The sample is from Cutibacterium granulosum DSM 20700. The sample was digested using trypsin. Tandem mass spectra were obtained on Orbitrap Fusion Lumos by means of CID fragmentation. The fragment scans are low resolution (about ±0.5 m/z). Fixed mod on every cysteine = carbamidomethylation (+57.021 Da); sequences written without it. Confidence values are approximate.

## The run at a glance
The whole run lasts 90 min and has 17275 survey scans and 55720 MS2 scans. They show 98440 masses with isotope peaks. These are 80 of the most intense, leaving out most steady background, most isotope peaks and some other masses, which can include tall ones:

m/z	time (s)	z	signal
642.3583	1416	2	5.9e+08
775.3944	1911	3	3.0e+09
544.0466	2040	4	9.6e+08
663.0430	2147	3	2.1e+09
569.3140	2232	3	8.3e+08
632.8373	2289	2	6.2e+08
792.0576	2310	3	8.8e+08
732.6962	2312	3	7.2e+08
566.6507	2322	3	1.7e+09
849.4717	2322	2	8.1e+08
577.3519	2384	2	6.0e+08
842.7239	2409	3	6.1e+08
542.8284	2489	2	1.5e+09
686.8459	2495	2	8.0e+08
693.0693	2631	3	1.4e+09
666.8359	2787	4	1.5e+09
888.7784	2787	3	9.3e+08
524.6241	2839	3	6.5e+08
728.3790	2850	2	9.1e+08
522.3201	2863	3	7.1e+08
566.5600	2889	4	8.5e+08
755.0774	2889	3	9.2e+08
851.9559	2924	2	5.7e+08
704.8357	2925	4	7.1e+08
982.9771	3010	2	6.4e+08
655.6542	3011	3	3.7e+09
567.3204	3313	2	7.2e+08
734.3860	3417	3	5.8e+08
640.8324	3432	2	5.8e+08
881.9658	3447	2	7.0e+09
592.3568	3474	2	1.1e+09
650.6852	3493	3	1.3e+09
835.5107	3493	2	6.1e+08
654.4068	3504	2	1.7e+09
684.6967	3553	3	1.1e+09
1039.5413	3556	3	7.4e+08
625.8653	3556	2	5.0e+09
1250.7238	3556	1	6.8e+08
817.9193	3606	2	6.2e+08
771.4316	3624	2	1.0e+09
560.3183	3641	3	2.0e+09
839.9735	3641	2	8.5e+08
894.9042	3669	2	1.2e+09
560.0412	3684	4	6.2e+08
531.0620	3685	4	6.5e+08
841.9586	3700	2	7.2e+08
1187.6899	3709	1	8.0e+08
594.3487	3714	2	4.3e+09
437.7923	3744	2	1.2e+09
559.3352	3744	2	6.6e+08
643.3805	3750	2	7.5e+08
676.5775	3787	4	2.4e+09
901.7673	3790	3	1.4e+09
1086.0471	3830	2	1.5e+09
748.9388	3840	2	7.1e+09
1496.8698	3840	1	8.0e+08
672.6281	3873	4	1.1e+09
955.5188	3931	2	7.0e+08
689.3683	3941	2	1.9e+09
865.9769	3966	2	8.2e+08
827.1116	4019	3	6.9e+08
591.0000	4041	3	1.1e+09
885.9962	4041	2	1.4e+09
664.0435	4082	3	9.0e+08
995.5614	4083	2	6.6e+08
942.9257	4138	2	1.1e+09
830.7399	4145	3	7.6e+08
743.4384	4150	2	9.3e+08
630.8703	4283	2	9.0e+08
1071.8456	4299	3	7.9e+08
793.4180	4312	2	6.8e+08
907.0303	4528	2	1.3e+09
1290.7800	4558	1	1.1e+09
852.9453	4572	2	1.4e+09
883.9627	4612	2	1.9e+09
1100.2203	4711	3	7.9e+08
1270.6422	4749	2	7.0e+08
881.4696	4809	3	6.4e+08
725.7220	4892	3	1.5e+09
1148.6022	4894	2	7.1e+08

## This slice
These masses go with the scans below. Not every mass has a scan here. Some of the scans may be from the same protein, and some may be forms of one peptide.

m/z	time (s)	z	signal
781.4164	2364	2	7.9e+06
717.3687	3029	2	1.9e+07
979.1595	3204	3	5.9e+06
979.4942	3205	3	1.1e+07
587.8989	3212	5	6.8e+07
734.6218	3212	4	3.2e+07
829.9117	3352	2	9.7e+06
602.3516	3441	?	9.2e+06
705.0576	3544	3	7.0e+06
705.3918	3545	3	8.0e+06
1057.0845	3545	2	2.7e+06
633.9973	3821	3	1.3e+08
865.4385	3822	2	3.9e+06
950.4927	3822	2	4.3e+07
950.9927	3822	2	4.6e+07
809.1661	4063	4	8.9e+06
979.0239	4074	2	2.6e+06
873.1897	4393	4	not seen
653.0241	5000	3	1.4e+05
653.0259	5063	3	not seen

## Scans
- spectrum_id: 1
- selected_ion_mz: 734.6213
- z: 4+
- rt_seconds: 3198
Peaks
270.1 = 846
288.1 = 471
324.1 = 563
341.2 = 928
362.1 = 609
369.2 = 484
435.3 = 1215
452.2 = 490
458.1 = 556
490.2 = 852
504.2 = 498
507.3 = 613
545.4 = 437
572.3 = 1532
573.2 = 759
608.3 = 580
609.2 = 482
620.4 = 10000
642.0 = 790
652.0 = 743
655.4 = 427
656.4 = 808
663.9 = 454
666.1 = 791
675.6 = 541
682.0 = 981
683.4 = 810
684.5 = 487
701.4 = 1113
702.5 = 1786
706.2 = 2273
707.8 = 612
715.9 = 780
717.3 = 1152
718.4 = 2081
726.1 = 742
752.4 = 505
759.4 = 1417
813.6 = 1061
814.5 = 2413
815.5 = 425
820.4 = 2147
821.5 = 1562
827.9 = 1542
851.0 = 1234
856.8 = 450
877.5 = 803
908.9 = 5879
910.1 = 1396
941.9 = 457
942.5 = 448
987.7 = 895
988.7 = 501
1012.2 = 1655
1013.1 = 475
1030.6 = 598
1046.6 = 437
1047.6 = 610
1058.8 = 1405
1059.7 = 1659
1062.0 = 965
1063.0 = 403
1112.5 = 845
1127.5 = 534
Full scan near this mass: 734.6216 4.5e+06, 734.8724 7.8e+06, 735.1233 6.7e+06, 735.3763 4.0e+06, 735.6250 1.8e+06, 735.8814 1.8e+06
Peaks accounted for: 908.9: y23+++, 814.5: y6+, 820.4: b7+, 1012.2: b18++, 827.9: y14++, 572.3: y4+, 1058.8: y18++, 435.3: y3+, 701.4: y5+, 1062.0: b19++, 341.2: a4+, 270.1: b3+, 683.4: b6+, 573.2: y4+ M+1, 369.2: b4+, 1046.6: b9+, 655.4: a6+, 815.5: y6+ M+1
Interpretation: LVGVQWHPEVHHSESGQDVLEHFLR [confident]

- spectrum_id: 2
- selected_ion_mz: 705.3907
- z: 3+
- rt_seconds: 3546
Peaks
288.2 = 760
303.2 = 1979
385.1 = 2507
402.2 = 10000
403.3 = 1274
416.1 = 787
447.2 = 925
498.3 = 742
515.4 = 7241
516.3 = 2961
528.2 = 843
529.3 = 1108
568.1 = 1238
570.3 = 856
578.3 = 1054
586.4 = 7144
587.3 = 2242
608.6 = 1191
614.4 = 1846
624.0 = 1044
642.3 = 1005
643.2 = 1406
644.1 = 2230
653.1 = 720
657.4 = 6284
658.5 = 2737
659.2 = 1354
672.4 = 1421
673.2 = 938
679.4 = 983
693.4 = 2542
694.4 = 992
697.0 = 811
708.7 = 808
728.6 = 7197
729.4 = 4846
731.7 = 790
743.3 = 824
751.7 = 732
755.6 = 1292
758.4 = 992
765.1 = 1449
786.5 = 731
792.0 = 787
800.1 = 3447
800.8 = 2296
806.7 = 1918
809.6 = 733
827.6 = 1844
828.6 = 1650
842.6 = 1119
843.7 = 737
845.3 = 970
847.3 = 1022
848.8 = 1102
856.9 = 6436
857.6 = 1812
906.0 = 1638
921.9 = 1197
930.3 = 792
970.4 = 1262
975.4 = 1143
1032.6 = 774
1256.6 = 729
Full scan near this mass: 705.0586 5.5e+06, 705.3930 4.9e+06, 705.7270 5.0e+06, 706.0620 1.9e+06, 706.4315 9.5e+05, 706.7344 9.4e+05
Peaks accounted for: 402.2: y3+, 515.4: y4+, 728.6: y7+, 586.4: y5+, 856.9: b18++, 657.4: y6+ or y14++, 800.1: b17++, 516.3: y4+ M+1, 693.4: b14++, 587.3: y5+ M+1, 644.1: b13++, 303.2: y2+, 827.6: y8+, 906.0: b19++, 755.6: b16-H2O++, 403.3: y3+ M+1, 608.6: b12++, 529.3: b4+, 809.6: y8-H2O+, 1256.6: y13+
Interpretation: RVICALSGGVDSAVAAALVQR picked at isotope +1 [confident]

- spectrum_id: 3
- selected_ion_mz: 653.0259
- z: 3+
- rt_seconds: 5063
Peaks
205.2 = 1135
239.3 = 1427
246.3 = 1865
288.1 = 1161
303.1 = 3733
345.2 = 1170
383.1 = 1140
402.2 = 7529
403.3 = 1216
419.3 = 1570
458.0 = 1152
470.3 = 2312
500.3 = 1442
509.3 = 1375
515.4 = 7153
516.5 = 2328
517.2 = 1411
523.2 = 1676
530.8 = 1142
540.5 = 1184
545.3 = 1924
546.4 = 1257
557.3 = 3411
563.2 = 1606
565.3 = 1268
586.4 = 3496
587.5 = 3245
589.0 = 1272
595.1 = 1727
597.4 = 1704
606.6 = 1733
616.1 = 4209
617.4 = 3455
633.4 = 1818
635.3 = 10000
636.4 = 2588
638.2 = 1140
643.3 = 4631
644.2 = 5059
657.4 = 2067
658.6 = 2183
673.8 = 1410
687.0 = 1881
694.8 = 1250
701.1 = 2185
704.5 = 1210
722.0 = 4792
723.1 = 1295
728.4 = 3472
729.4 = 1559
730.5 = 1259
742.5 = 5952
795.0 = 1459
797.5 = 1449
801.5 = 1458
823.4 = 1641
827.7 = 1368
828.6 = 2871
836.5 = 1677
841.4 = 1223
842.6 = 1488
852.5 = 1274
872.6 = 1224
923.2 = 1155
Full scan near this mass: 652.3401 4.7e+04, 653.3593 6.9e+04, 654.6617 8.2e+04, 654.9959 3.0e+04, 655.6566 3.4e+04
Peaks accounted for: 402.2: y3+, 515.4: y4+, 644.2: b6+, 722.0: b16++, 303.1: y2+, 586.4: y5+, 728.4: y7+, 557.3: b5+, 516.5: y4+ M+1, 701.1: y15++, 657.4: y6+, 729.4: y7+ M+1, 403.3: y3+ M+1, 345.2: a3+
Interpretation: VICALSGGVDSAVAAALVQR [confident]

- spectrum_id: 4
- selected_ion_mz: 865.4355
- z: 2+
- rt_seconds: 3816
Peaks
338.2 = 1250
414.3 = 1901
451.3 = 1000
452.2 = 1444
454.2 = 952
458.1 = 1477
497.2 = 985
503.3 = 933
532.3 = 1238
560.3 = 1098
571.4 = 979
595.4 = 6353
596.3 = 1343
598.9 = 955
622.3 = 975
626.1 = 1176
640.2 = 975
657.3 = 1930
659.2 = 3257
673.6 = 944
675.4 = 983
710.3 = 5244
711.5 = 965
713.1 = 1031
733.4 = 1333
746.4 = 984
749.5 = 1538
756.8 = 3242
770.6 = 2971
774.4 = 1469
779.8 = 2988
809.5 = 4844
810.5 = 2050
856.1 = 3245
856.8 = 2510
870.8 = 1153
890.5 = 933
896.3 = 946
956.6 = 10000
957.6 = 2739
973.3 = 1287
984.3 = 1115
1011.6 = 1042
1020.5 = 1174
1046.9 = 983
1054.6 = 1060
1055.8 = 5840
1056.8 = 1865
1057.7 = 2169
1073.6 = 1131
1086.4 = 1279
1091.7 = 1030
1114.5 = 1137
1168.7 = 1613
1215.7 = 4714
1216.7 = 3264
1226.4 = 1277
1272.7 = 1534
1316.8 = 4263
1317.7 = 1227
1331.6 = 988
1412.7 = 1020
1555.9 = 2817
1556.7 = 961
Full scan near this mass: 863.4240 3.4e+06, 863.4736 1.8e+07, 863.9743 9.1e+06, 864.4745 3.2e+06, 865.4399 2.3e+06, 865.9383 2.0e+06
Peaks accounted for: 956.6: y8+, 595.4: y5+, 1055.8: y9+, 710.3: y6+, 809.5: y7+, 1215.7: y10+, 1316.8: y11+, 1216.7: y10+ M+1, 659.2: y11++, 856.1: parent-H2O++, 779.8: y13++, 1555.9: b14+, 957.6: y8+ M+1, 810.5: y7+ M+1, 657.3: b6-H2O+, 414.3: b4+, 1056.8: y9+ M+1, 1272.7: b11+, 774.4: b7+, 596.3: y5+ M+1, 1317.7: y11+ M+1, 1020.5: b9+, 1412.7: y12-NH3+, 497.2: b5-H2O+, 675.4: b6+, 711.5: y6+ M+1, 1556.7: b14+ M+1
Interpretation: GDQLTCVFVDHGLLR [confident]

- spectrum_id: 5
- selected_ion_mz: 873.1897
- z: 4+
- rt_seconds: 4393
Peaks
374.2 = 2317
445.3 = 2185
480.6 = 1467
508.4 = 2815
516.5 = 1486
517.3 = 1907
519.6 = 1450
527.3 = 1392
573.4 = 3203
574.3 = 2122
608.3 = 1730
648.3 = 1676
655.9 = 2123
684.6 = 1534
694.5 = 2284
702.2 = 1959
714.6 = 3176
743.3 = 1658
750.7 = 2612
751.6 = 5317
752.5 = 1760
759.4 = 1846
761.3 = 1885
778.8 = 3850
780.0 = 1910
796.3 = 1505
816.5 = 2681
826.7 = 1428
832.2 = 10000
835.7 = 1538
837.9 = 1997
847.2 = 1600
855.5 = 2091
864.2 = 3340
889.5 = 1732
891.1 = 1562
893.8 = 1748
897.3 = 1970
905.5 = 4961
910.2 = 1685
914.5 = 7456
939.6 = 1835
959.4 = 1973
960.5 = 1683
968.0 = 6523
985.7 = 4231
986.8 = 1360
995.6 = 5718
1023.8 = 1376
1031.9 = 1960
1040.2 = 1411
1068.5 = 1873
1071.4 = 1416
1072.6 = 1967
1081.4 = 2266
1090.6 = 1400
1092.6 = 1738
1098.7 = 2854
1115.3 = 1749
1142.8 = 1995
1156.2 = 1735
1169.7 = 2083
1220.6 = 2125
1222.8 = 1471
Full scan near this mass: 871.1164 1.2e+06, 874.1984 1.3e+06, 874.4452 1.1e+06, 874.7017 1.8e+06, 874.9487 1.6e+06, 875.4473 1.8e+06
Peaks accounted for: 832.2: y17++, 995.6: b17++, 778.8: b13++, 573.4: y6+, 714.6: b12++, 816.5: y9+, 750.7: y16++, 374.2: y3+, 1081.4: y22++, 445.3: y4+, 1031.9: y21++, 702.2: y7+ or y15++, 1068.5: b9+, 759.4: y8+, 608.3: b10++, 743.3: b6+, 516.5: y5+
Interpretation: RLNDDEPIDFLVQGTLYPDVVESGGGEGAANIK picked at isotope +1 [fairly confident]

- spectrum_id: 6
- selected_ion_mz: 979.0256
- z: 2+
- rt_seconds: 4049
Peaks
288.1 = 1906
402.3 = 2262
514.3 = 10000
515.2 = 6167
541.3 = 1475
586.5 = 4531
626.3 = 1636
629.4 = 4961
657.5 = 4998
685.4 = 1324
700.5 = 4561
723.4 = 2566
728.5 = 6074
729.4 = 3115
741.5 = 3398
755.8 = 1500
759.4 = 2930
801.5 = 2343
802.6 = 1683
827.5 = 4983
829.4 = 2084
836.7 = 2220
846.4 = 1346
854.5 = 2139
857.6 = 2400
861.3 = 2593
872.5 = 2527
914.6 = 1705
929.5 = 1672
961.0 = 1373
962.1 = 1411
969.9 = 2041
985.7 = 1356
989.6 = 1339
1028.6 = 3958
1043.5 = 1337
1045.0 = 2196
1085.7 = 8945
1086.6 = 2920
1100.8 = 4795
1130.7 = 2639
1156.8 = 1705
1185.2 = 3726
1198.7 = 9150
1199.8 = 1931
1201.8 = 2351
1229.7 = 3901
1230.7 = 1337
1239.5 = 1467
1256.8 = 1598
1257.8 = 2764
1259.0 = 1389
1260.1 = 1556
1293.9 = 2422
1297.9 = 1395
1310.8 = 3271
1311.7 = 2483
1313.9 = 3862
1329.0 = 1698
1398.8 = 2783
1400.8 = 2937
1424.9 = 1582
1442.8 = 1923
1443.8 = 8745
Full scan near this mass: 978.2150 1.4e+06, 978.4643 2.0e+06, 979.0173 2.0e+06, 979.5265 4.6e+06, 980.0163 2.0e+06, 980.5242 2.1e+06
Same neutral mass as scan 3, at another charge, but 17 min earlier. Recurring here: scan 3's y3+, y5+, y6+ and y7+.
Peaks accounted for: 728.5: y7+, 657.5: y6+, 827.5: y8+, 1100.8: y11+, 586.5: y5+, 1229.7: b13+, 1313.9: y14+, 729.4: y7+ M+1, 1400.8: y15+, 1130.7: b12+, 857.6: b9+, 402.3: y3+, 829.4: a9+, 1442.8: b16+, 929.5: y19++, 626.3: b6-H2O+, 1256.8: y13+, 1424.9: b16-H2O+, 985.7: y10+, 1230.7: b13+ M+1
Interpretation: VICALSGGVDSAVAAALVQR [fairly confident] or AGETSITVIGNLTADPELR [doubtful]
Different peptides fit this precursor.

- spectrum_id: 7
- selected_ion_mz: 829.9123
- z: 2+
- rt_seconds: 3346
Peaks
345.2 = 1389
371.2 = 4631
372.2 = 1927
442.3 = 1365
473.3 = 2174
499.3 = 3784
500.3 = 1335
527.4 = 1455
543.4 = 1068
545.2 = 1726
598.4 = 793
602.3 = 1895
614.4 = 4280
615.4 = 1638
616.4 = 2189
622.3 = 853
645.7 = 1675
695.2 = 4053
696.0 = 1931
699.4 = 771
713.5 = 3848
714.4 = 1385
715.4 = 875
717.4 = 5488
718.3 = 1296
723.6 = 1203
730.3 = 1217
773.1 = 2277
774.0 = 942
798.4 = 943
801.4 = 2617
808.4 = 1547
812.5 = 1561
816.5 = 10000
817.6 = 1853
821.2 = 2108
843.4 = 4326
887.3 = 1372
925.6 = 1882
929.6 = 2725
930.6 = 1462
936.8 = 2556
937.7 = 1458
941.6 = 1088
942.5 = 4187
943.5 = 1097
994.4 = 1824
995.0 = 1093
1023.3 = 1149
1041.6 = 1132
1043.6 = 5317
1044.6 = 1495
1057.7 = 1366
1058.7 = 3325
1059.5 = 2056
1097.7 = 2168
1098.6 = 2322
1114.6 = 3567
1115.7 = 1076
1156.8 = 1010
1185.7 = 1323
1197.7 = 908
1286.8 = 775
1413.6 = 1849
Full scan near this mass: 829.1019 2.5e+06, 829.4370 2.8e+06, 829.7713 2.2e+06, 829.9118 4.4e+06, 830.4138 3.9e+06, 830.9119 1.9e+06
Peaks accounted for: 816.5: y7+, 717.4: y6+, 1043.6: y9+, 843.4: b8+, 942.5: b9+, 1114.6: y10+, 929.6: y8+, 616.4: b6+, 473.3: y4+, 821.2: parent-H2O++, 602.3: y5+, 925.6: b9-NH3+, 817.6: y7+ M+1, 1413.6: b13+, 545.2: b5+, 1044.6: y9+ M+1, 930.6: y8+ M+1, 527.4: b5-H2O+, 345.2: y3+ or a3+, 1185.7: y11+, 718.3: y6+ M+1, 730.3: b7+, 943.5: b9+ M+1, 1115.7: y10+ M+1, 598.4: b6-H2O+, 1286.8: y12+, 699.4: y6-H2O+
Interpretation: ADWTAANIVDEQVAR [confident]

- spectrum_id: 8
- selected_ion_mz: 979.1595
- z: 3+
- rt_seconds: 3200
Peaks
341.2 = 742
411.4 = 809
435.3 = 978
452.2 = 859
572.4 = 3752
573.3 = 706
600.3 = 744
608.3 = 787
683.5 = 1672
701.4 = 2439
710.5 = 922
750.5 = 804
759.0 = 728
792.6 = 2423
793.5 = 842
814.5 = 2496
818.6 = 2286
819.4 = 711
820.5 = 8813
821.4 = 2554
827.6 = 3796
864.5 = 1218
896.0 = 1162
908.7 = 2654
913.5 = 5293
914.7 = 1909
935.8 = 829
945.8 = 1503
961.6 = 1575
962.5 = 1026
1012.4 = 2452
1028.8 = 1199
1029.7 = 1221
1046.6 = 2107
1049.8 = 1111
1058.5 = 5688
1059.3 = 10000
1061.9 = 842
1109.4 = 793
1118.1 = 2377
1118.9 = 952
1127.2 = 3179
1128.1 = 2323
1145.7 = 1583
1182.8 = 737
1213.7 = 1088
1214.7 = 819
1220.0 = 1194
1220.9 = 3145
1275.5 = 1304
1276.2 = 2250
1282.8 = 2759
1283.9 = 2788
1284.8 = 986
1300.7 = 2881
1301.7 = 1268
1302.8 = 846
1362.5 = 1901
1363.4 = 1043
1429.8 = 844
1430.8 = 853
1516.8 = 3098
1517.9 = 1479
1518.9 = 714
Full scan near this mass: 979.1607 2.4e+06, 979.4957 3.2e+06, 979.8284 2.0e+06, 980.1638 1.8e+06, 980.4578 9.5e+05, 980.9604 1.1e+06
Same neutral mass as scan 1, in a different charge state and at about the same time. Shared peaks include scan 1's b19++, y3+, y4+, y5+, y6+, y14++, y18++ and y23+++.
Peaks accounted for: 820.5: b7+, 1058.5: y18++, 913.5: y7+, 827.6: y14++, 572.4: y4+, 1127.2: y19++, 1516.8: y13+, 1300.7: y11+, 1282.8: b11+, 908.7: y23+++, 821.4: b7+ M+1, 814.5: y6+, 1012.4: b18++, 701.4: y5+, 1118.1: b20++ or y19-H2O++, 818.6: b14++ or y14-H2O++, 1046.6: b9+, 914.7: y7+ M+1, 1362.5: y23++, 683.5: b6+, 1145.7: b10+, 945.8: y16++ or b17-H2O++, 1517.9: y13+ M+1, 1301.7: y11+ M+1, 1220.0: y20++, 896.0: y15++, 1213.7: y10+, 435.3: y3+, 710.5: b12++, 1430.8: y12+ M+1, 1429.8: y12+, 1061.9: b19++, 1214.7: y10+ M+1, 341.2: a4+, 1182.8: b21++, 759.0: y13++, 573.3: y4+ M+1
Interpretation: LVGVQWHPEVHHSESGQDVLEHFLR [confident]

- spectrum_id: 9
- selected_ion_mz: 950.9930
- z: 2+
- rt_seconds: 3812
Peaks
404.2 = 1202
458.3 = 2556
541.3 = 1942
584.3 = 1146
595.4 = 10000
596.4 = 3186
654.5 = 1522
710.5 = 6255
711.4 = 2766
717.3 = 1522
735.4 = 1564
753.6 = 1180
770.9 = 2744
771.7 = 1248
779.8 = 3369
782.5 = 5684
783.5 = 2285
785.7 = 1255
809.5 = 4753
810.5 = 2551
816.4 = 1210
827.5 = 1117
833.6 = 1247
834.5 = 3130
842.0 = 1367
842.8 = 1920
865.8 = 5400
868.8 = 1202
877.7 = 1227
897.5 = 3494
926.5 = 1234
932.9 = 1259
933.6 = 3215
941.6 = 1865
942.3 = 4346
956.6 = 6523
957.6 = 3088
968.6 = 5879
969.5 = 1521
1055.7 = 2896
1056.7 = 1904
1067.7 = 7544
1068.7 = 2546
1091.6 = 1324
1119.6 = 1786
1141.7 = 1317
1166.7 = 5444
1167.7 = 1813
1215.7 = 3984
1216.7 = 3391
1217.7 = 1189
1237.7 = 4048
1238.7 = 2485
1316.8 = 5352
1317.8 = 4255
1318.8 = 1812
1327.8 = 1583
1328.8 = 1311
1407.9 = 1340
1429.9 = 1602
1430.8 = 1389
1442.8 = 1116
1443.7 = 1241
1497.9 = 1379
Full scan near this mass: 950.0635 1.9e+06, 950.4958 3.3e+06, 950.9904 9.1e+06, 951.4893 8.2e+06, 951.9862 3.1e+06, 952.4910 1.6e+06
Peaks accounted for: 595.4: y5+, 956.6: y8+, 710.5: y6+, 865.8: y15++, 1316.8: y11+, 809.5: y7+, 1317.8: y11+ M+1, 1215.7: y10+, 1216.7: y10+ M+1, 779.8: y13++, 596.4: y5+ M+1, 957.6: y8+ M+1, 1055.7: y9+, 711.4: y6+ M+1, 458.3: y4+, 810.5: y7+ M+1, 1056.7: y9+ M+1, 941.6: parent-H2O++, 1429.9: y12+, 1430.8: y12+ M+1, 1091.6: b10+, 1443.7: b13+ M+1, 926.5: b9-H2O+, 584.3: b6+, 827.5: b8-H2O+, 1442.8: b13+
Interpretation: AVGDQLTCVFVDHGLLR picked at isotope +1 [confident]

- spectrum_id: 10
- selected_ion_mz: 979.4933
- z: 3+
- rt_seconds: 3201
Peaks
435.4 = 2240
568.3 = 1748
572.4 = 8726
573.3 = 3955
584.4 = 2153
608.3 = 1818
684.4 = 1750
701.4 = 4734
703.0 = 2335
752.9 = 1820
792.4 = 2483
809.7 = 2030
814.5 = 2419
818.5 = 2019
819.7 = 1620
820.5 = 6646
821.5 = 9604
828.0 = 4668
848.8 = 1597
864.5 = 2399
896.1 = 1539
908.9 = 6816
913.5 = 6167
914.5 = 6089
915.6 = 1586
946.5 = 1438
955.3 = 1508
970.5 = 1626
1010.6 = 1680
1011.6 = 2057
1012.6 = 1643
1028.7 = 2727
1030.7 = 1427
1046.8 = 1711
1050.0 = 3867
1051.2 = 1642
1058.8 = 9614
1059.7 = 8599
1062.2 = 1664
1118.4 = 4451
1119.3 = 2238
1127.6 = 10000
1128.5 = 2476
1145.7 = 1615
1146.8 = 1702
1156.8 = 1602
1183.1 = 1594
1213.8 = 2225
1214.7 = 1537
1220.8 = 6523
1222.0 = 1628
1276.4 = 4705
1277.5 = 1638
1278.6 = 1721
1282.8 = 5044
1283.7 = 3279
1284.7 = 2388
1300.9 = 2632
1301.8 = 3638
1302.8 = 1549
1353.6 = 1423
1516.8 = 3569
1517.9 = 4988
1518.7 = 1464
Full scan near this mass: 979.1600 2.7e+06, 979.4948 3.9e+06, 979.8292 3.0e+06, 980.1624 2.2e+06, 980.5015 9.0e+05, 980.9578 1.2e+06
Compared with scan 8, the neutral mass is about 1.00 Da heavier. Recurring here: scan 8's y3+, y4+, y5+, y6+, y7+, y14++, y19++ and y23+++.
Peaks accounted for: 1127.6: y19++, 572.4: y4+, 908.9: y23+++, 820.5: b7+, 1220.8: y20++, 913.5: y7+, 1282.8: b11+, 1517.9: y13+, 701.4: y5+, 828.0: y14++, 1118.4: b20++, 573.3: y4+ M+1, 1301.8: y11+, 1283.7: b11+ M+1, 1028.7: y8+, 814.5: y6+, 435.4: y3+, 1011.6: y8-NH3+, 809.7: b14-H2O++, 818.5: b14++, 684.4: y5-NH3+, 1046.8: b9+, 1010.6: y17++, 1062.2: b19++, 1145.7: b10+, 1183.1: b21++, 1302.8: y11+ M+1, 1214.7: y10+, 955.3: b17++, 1518.7: y13+ M+1
Interpretation: LVGVQWHPEVHHSESGQ(+0.98)DVLEHFLR [fairly confident]

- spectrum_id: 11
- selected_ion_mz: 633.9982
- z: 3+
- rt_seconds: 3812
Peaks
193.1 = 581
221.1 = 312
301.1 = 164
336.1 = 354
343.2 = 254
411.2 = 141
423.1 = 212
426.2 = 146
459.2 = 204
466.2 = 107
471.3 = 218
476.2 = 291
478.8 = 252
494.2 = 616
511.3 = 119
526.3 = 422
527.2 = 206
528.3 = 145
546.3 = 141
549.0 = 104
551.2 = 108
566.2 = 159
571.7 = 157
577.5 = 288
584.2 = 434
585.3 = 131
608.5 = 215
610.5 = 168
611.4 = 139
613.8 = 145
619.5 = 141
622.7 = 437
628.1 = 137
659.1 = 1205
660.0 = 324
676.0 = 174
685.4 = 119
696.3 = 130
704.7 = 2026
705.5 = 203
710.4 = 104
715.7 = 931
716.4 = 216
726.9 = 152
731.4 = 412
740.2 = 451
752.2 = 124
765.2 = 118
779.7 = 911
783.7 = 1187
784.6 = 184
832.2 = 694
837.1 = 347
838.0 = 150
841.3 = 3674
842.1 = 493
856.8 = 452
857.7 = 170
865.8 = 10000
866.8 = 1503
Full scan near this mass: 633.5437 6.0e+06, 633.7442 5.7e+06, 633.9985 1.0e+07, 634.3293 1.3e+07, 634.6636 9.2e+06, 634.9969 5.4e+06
Compared with scan 4, this peptide measures about 170.12 Da heavier. The two peak together, so the shorter may have broken off the longer in the ion source. Recurring here: scan 4's y11++ and y13++. Moved by the same mass: that scan's b4+ to 584.2 (b6+ here).
Peaks accounted for: 865.8: y15++, 659.1: y11++, 715.7: y12++, 779.7: y13++, 584.2: b6+, 837.1: y14++, 343.2: b4+, 478.8: y8++, 471.3: b5+, 608.5: y10++, 585.3: b6+ M+1
Interpretation: AVGDQLTCVFVDHGLLR [confident]

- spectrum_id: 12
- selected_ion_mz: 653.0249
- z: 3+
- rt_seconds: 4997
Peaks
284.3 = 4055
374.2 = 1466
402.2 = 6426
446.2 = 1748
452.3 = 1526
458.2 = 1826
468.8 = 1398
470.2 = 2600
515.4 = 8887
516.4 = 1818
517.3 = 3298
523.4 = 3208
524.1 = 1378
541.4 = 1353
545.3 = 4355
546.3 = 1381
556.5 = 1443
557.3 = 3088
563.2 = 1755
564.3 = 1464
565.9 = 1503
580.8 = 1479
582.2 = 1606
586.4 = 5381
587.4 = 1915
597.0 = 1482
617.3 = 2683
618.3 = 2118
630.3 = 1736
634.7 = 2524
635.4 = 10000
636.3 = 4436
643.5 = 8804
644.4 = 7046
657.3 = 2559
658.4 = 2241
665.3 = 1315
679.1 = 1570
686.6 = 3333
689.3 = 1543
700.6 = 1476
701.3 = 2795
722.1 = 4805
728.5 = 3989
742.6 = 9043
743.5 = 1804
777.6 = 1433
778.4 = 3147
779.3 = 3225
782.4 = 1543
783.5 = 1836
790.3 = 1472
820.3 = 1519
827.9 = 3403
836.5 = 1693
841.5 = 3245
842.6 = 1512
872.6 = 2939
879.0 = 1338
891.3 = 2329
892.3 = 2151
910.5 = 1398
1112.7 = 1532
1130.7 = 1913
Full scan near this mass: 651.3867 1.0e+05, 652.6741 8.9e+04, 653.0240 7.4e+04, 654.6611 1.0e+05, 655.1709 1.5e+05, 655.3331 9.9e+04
Same precursor as scan 3. The peaks in common include that scan's b5+, b16++, y3+, y4+, y5+ and y7+.
Peaks accounted for: 515.4: y4+, 402.2: y3+, 586.4: y5+, 722.1: b16++, 728.5: y7+, 827.9: b18++, 686.6: b15++, 778.4: b17++, 557.3: b5+, 701.3: b7+ or y15++, 657.3: y6+ or y14++, 587.4: y5+ M+1, 1130.7: b12+, 516.4: y4+ M+1, 565.9: b12++
Interpretation: VICALSGGVDSAVAAALVQR [confident]

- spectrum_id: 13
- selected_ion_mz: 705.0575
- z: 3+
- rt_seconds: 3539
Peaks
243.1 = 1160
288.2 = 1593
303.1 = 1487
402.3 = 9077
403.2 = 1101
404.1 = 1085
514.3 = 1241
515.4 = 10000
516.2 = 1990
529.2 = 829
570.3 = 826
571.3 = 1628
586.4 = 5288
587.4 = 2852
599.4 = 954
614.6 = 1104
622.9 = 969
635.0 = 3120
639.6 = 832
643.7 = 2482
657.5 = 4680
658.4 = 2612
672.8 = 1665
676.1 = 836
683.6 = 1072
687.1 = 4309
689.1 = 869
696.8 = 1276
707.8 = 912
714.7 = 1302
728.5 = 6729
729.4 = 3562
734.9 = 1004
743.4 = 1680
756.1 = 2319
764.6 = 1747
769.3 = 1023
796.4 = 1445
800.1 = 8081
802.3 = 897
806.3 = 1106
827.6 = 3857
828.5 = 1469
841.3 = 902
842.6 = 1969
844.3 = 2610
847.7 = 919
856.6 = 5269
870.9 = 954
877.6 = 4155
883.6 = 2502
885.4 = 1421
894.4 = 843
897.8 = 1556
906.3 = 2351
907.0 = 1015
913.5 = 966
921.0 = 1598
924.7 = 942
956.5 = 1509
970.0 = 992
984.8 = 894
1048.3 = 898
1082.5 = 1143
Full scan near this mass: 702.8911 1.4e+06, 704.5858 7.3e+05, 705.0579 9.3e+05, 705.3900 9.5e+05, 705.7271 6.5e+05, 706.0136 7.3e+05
Relative to scan 3, the neutral mass is about 156.09 Da heavier. The peaks in common include that scan's y2+, y3+, y4+, y5+, y6+ and y7+. Moved by the same mass, divided by the ion's charge: scan 3's b16++ to 800.1 (b17++ here).
Peaks accounted for: 515.4: y4+, 402.3: y3+, 800.1: b17++, 728.5: y7+, 586.4: y5+, 856.6: b18++, 657.5: y6+, 827.6: y8+, 729.4: y7+ M+1, 635.0: b13-H2O++, 658.4: y6+ M+1, 906.3: b19++, 516.2: y4+ M+1, 764.6: b16++, 303.1: y2+, 828.5: y8+ M+1, 403.2: y3+ M+1, 970.0: b20++ or y20-H2O++, 599.4: b12-H2O++
Interpretation: RVICALSGGVDSAVAAALVQR [confident]

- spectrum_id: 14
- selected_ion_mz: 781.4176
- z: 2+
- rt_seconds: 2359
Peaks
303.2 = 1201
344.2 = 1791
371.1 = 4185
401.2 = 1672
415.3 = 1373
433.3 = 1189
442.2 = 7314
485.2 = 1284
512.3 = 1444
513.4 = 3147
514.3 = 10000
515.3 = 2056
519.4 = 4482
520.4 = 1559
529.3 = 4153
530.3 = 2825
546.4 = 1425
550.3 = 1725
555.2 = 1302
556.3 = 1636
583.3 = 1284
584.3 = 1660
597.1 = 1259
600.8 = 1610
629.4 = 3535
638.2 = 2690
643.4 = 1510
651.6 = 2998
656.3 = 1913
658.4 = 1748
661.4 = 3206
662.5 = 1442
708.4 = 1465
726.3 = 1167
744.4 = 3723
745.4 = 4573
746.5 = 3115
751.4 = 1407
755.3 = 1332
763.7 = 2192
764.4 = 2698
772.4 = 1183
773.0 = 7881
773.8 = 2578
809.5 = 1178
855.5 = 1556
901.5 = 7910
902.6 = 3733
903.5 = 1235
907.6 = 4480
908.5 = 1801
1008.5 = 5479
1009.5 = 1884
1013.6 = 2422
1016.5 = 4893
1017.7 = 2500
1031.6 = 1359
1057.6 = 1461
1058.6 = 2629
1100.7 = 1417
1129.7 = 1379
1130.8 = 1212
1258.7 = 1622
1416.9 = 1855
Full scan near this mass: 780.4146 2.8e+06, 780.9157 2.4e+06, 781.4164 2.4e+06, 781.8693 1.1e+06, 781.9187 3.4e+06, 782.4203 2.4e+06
Peaks accounted for: 901.5: y8+, 1016.5: y9+, 745.4: y6+, 529.3: y4+, 902.6: y8+ M+1, 661.4: b6+, 651.6: y12++, 1017.7: y9+ M+1, 344.2: b3-H2O+, 658.4: y5+, 600.8: y11++, 643.4: b6-H2O+, 662.5: b6+ M+1, 546.4: b5+, 1129.7: y10+, 415.3: b4-H2O+ or y3-NH3+, 1130.8: y10+ M+1, 303.2: y2+, 433.3: b4+, 772.4: parent-H2O++
Interpretation: FLTALDGVSEPERK [confident]

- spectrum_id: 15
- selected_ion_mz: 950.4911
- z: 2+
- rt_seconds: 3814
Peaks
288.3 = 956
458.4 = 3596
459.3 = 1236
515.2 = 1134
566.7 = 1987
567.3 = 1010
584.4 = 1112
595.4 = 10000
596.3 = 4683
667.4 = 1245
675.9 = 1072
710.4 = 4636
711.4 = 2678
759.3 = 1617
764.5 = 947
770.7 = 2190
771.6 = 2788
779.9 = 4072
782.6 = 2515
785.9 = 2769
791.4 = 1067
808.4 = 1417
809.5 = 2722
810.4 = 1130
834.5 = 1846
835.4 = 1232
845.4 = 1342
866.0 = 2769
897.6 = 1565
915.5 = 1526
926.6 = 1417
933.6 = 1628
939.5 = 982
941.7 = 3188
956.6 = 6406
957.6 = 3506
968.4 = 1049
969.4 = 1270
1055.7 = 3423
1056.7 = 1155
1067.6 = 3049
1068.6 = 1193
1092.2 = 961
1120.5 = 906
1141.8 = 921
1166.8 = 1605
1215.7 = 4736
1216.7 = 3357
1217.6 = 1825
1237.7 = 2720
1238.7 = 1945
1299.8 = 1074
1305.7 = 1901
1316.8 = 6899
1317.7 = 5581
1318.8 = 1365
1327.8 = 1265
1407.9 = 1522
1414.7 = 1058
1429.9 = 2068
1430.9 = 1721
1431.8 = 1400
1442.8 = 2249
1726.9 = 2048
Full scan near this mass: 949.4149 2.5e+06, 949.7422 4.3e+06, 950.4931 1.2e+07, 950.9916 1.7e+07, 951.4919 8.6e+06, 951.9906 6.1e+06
Against scan 4, this peptide measures about 170.11 Da heavier. The two peak together, so the shorter may have broken off the longer in the ion source. Shared peaks include scan 4's y5+, y6+, y7+, y8+, y9+, y10+ and y11+. Moved by the same mass: scan 4's b4+ to 584.4 (b6+ here), b6+ to 845.4 (b8+ here), b11+ to 1442.8 (b13+ here).
Peaks accounted for: 595.4: y5+, 1316.8: y11+, 956.6: y8+, 1317.7: y11+ M+1, 1215.7: y10+, 596.3: y5+ M+1, 710.4: y6+, 458.4: y4+, 957.6: y8+ M+1, 1055.7: y9+, 1216.7: y10+ M+1, 941.7: parent-H2O++, 809.5: y7+, 711.4: y6+ M+1, 1442.8: b13+, 1429.9: y12+, 1305.7: b12+, 1430.9: y12+ M+1, 926.6: b9-H2O+, 845.4: b8+, 667.4: b7-H2O+, 459.3: y4+ M+1, 1056.7: y9+ M+1, 810.4: y7+ M+1, 584.4: b6+, 1299.8: y11-NH3+, 1414.7: a13+, 567.3: b6-NH3+, 288.3: y2+
Interpretation: AVGDQLTCVFVDHGLLR [confident]

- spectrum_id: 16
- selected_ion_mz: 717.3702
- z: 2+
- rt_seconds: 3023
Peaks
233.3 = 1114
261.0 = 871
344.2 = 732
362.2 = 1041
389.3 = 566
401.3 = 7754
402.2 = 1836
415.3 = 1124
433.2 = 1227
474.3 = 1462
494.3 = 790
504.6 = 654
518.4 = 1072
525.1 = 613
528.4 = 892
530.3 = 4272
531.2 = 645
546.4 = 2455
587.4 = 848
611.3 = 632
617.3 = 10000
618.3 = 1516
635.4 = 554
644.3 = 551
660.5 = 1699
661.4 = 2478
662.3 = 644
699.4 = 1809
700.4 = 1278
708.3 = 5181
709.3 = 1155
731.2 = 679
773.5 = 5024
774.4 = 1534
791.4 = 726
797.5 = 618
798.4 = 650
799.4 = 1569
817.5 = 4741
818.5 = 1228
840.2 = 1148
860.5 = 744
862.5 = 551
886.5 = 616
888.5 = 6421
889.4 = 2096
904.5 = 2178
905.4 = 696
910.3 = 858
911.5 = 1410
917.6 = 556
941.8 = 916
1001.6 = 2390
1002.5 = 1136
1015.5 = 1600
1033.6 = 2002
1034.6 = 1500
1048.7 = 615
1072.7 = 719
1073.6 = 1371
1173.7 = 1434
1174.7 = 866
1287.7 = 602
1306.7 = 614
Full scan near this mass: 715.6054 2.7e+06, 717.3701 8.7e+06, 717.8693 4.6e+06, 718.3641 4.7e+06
Relative to scan 14, the neutral mass is about 128.09 Da lighter. Shared peaks include that scan's b4+, b5+ and b6+. Shifted by that mass: scan 14's y4+ to 401.3 (y3+ here), y5+ to 530.3 (y4+ here), y6+ to 617.3 (y5+ here), y8+ to 773.5 (y7+ here), y9+ to 888.5 (y8+ here).
Peaks accounted for: 617.3: y5+, 401.3: y3+, 888.5: y8+, 708.3: parent-H2O++, 773.5: y7+, 817.5: b8+, 530.3: y4+, 661.4: b6+, 546.4: b5+, 1001.6: y9+, 904.5: b9+, 889.4: y8+ M+1, 1033.6: b10+, 402.2: y3+ M+1, 699.4: y6-NH3+, 1015.5: b10-H2O+, 799.4: b8-H2O+, 774.4: y7+ M+1, 618.3: y5+ M+1, 1034.6: b10+ M+1, 1173.7: y11+, 818.5: b8+ M+1, 433.2: b4+, 1002.5: y9+ M+1, 415.3: b4-H2O+, 233.3: a2+, 518.4: a5+, 362.2: b3+, 528.4: b5-H2O+, 1174.7: y11+ M+1, 587.4: y11++, 344.2: b3-H2O+, 1072.7: y10+, 905.4: b9+ M+1, 531.2: y4+ M+1, 662.3: b6+ M+1, 886.5: b9-H2O+
Interpretation: FLTALDGVSEPER [confident]

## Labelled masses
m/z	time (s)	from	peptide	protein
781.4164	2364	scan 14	FLTALDGVSEPERK	guaA
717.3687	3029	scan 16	FLTALDGVSEPER	guaA
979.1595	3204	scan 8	LVGVQWHPEVHHSESGQDVLEHFLR	guaA
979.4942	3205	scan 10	LVGVQWHPEVHHSESGQ(+0.98)DVLEHFLR	guaA
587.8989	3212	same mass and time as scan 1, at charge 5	LVGVQWHPEVHHSESGQDVLEHFLR	guaA
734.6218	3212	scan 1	LVGVQWHPEVHHSESGQDVLEHFLR	guaA
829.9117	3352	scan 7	ADWTAANIVDEQVAR	guaA
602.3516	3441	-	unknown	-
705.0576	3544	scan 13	RVICALSGGVDSAVAAALVQR	guaA
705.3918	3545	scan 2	RVICALSGGVDSAVAAALVQR picked at isotope +1	guaA
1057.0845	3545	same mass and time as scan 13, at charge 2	RVICALSGGVDSAVAAALVQR	guaA
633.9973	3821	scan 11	AVGDQLTCVFVDHGLLR	guaA
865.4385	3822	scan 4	GDQLTCVFVDHGLLR	guaA
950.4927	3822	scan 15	AVGDQLTCVFVDHGLLR	guaA
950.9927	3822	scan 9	AVGDQLTCVFVDHGLLR picked at isotope +1	guaA
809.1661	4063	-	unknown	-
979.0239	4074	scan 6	VICALSGGVDSAVAAALVQR	guaA
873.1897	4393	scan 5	RLNDDEPIDFLVQGTLYPDVVESGGGEGAANIK picked at isotope +1	guaA
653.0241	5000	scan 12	VICALSGGVDSAVAAALVQR	guaA
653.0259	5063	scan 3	VICALSGGVDSAVAAALVQR	guaA

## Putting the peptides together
- Scans 1, 2, 3, 4, 5, 6, 7, 8, 9, 10, 11, 12, 13, 14, 15 and 16: 9 peptides of GMP synthase [glutamine-hydrolyzing] (guaA, U1GDI8). These scans cover residues 165-189, 196-210, 219-256, 284-297 and 315-347 of its 517 residues.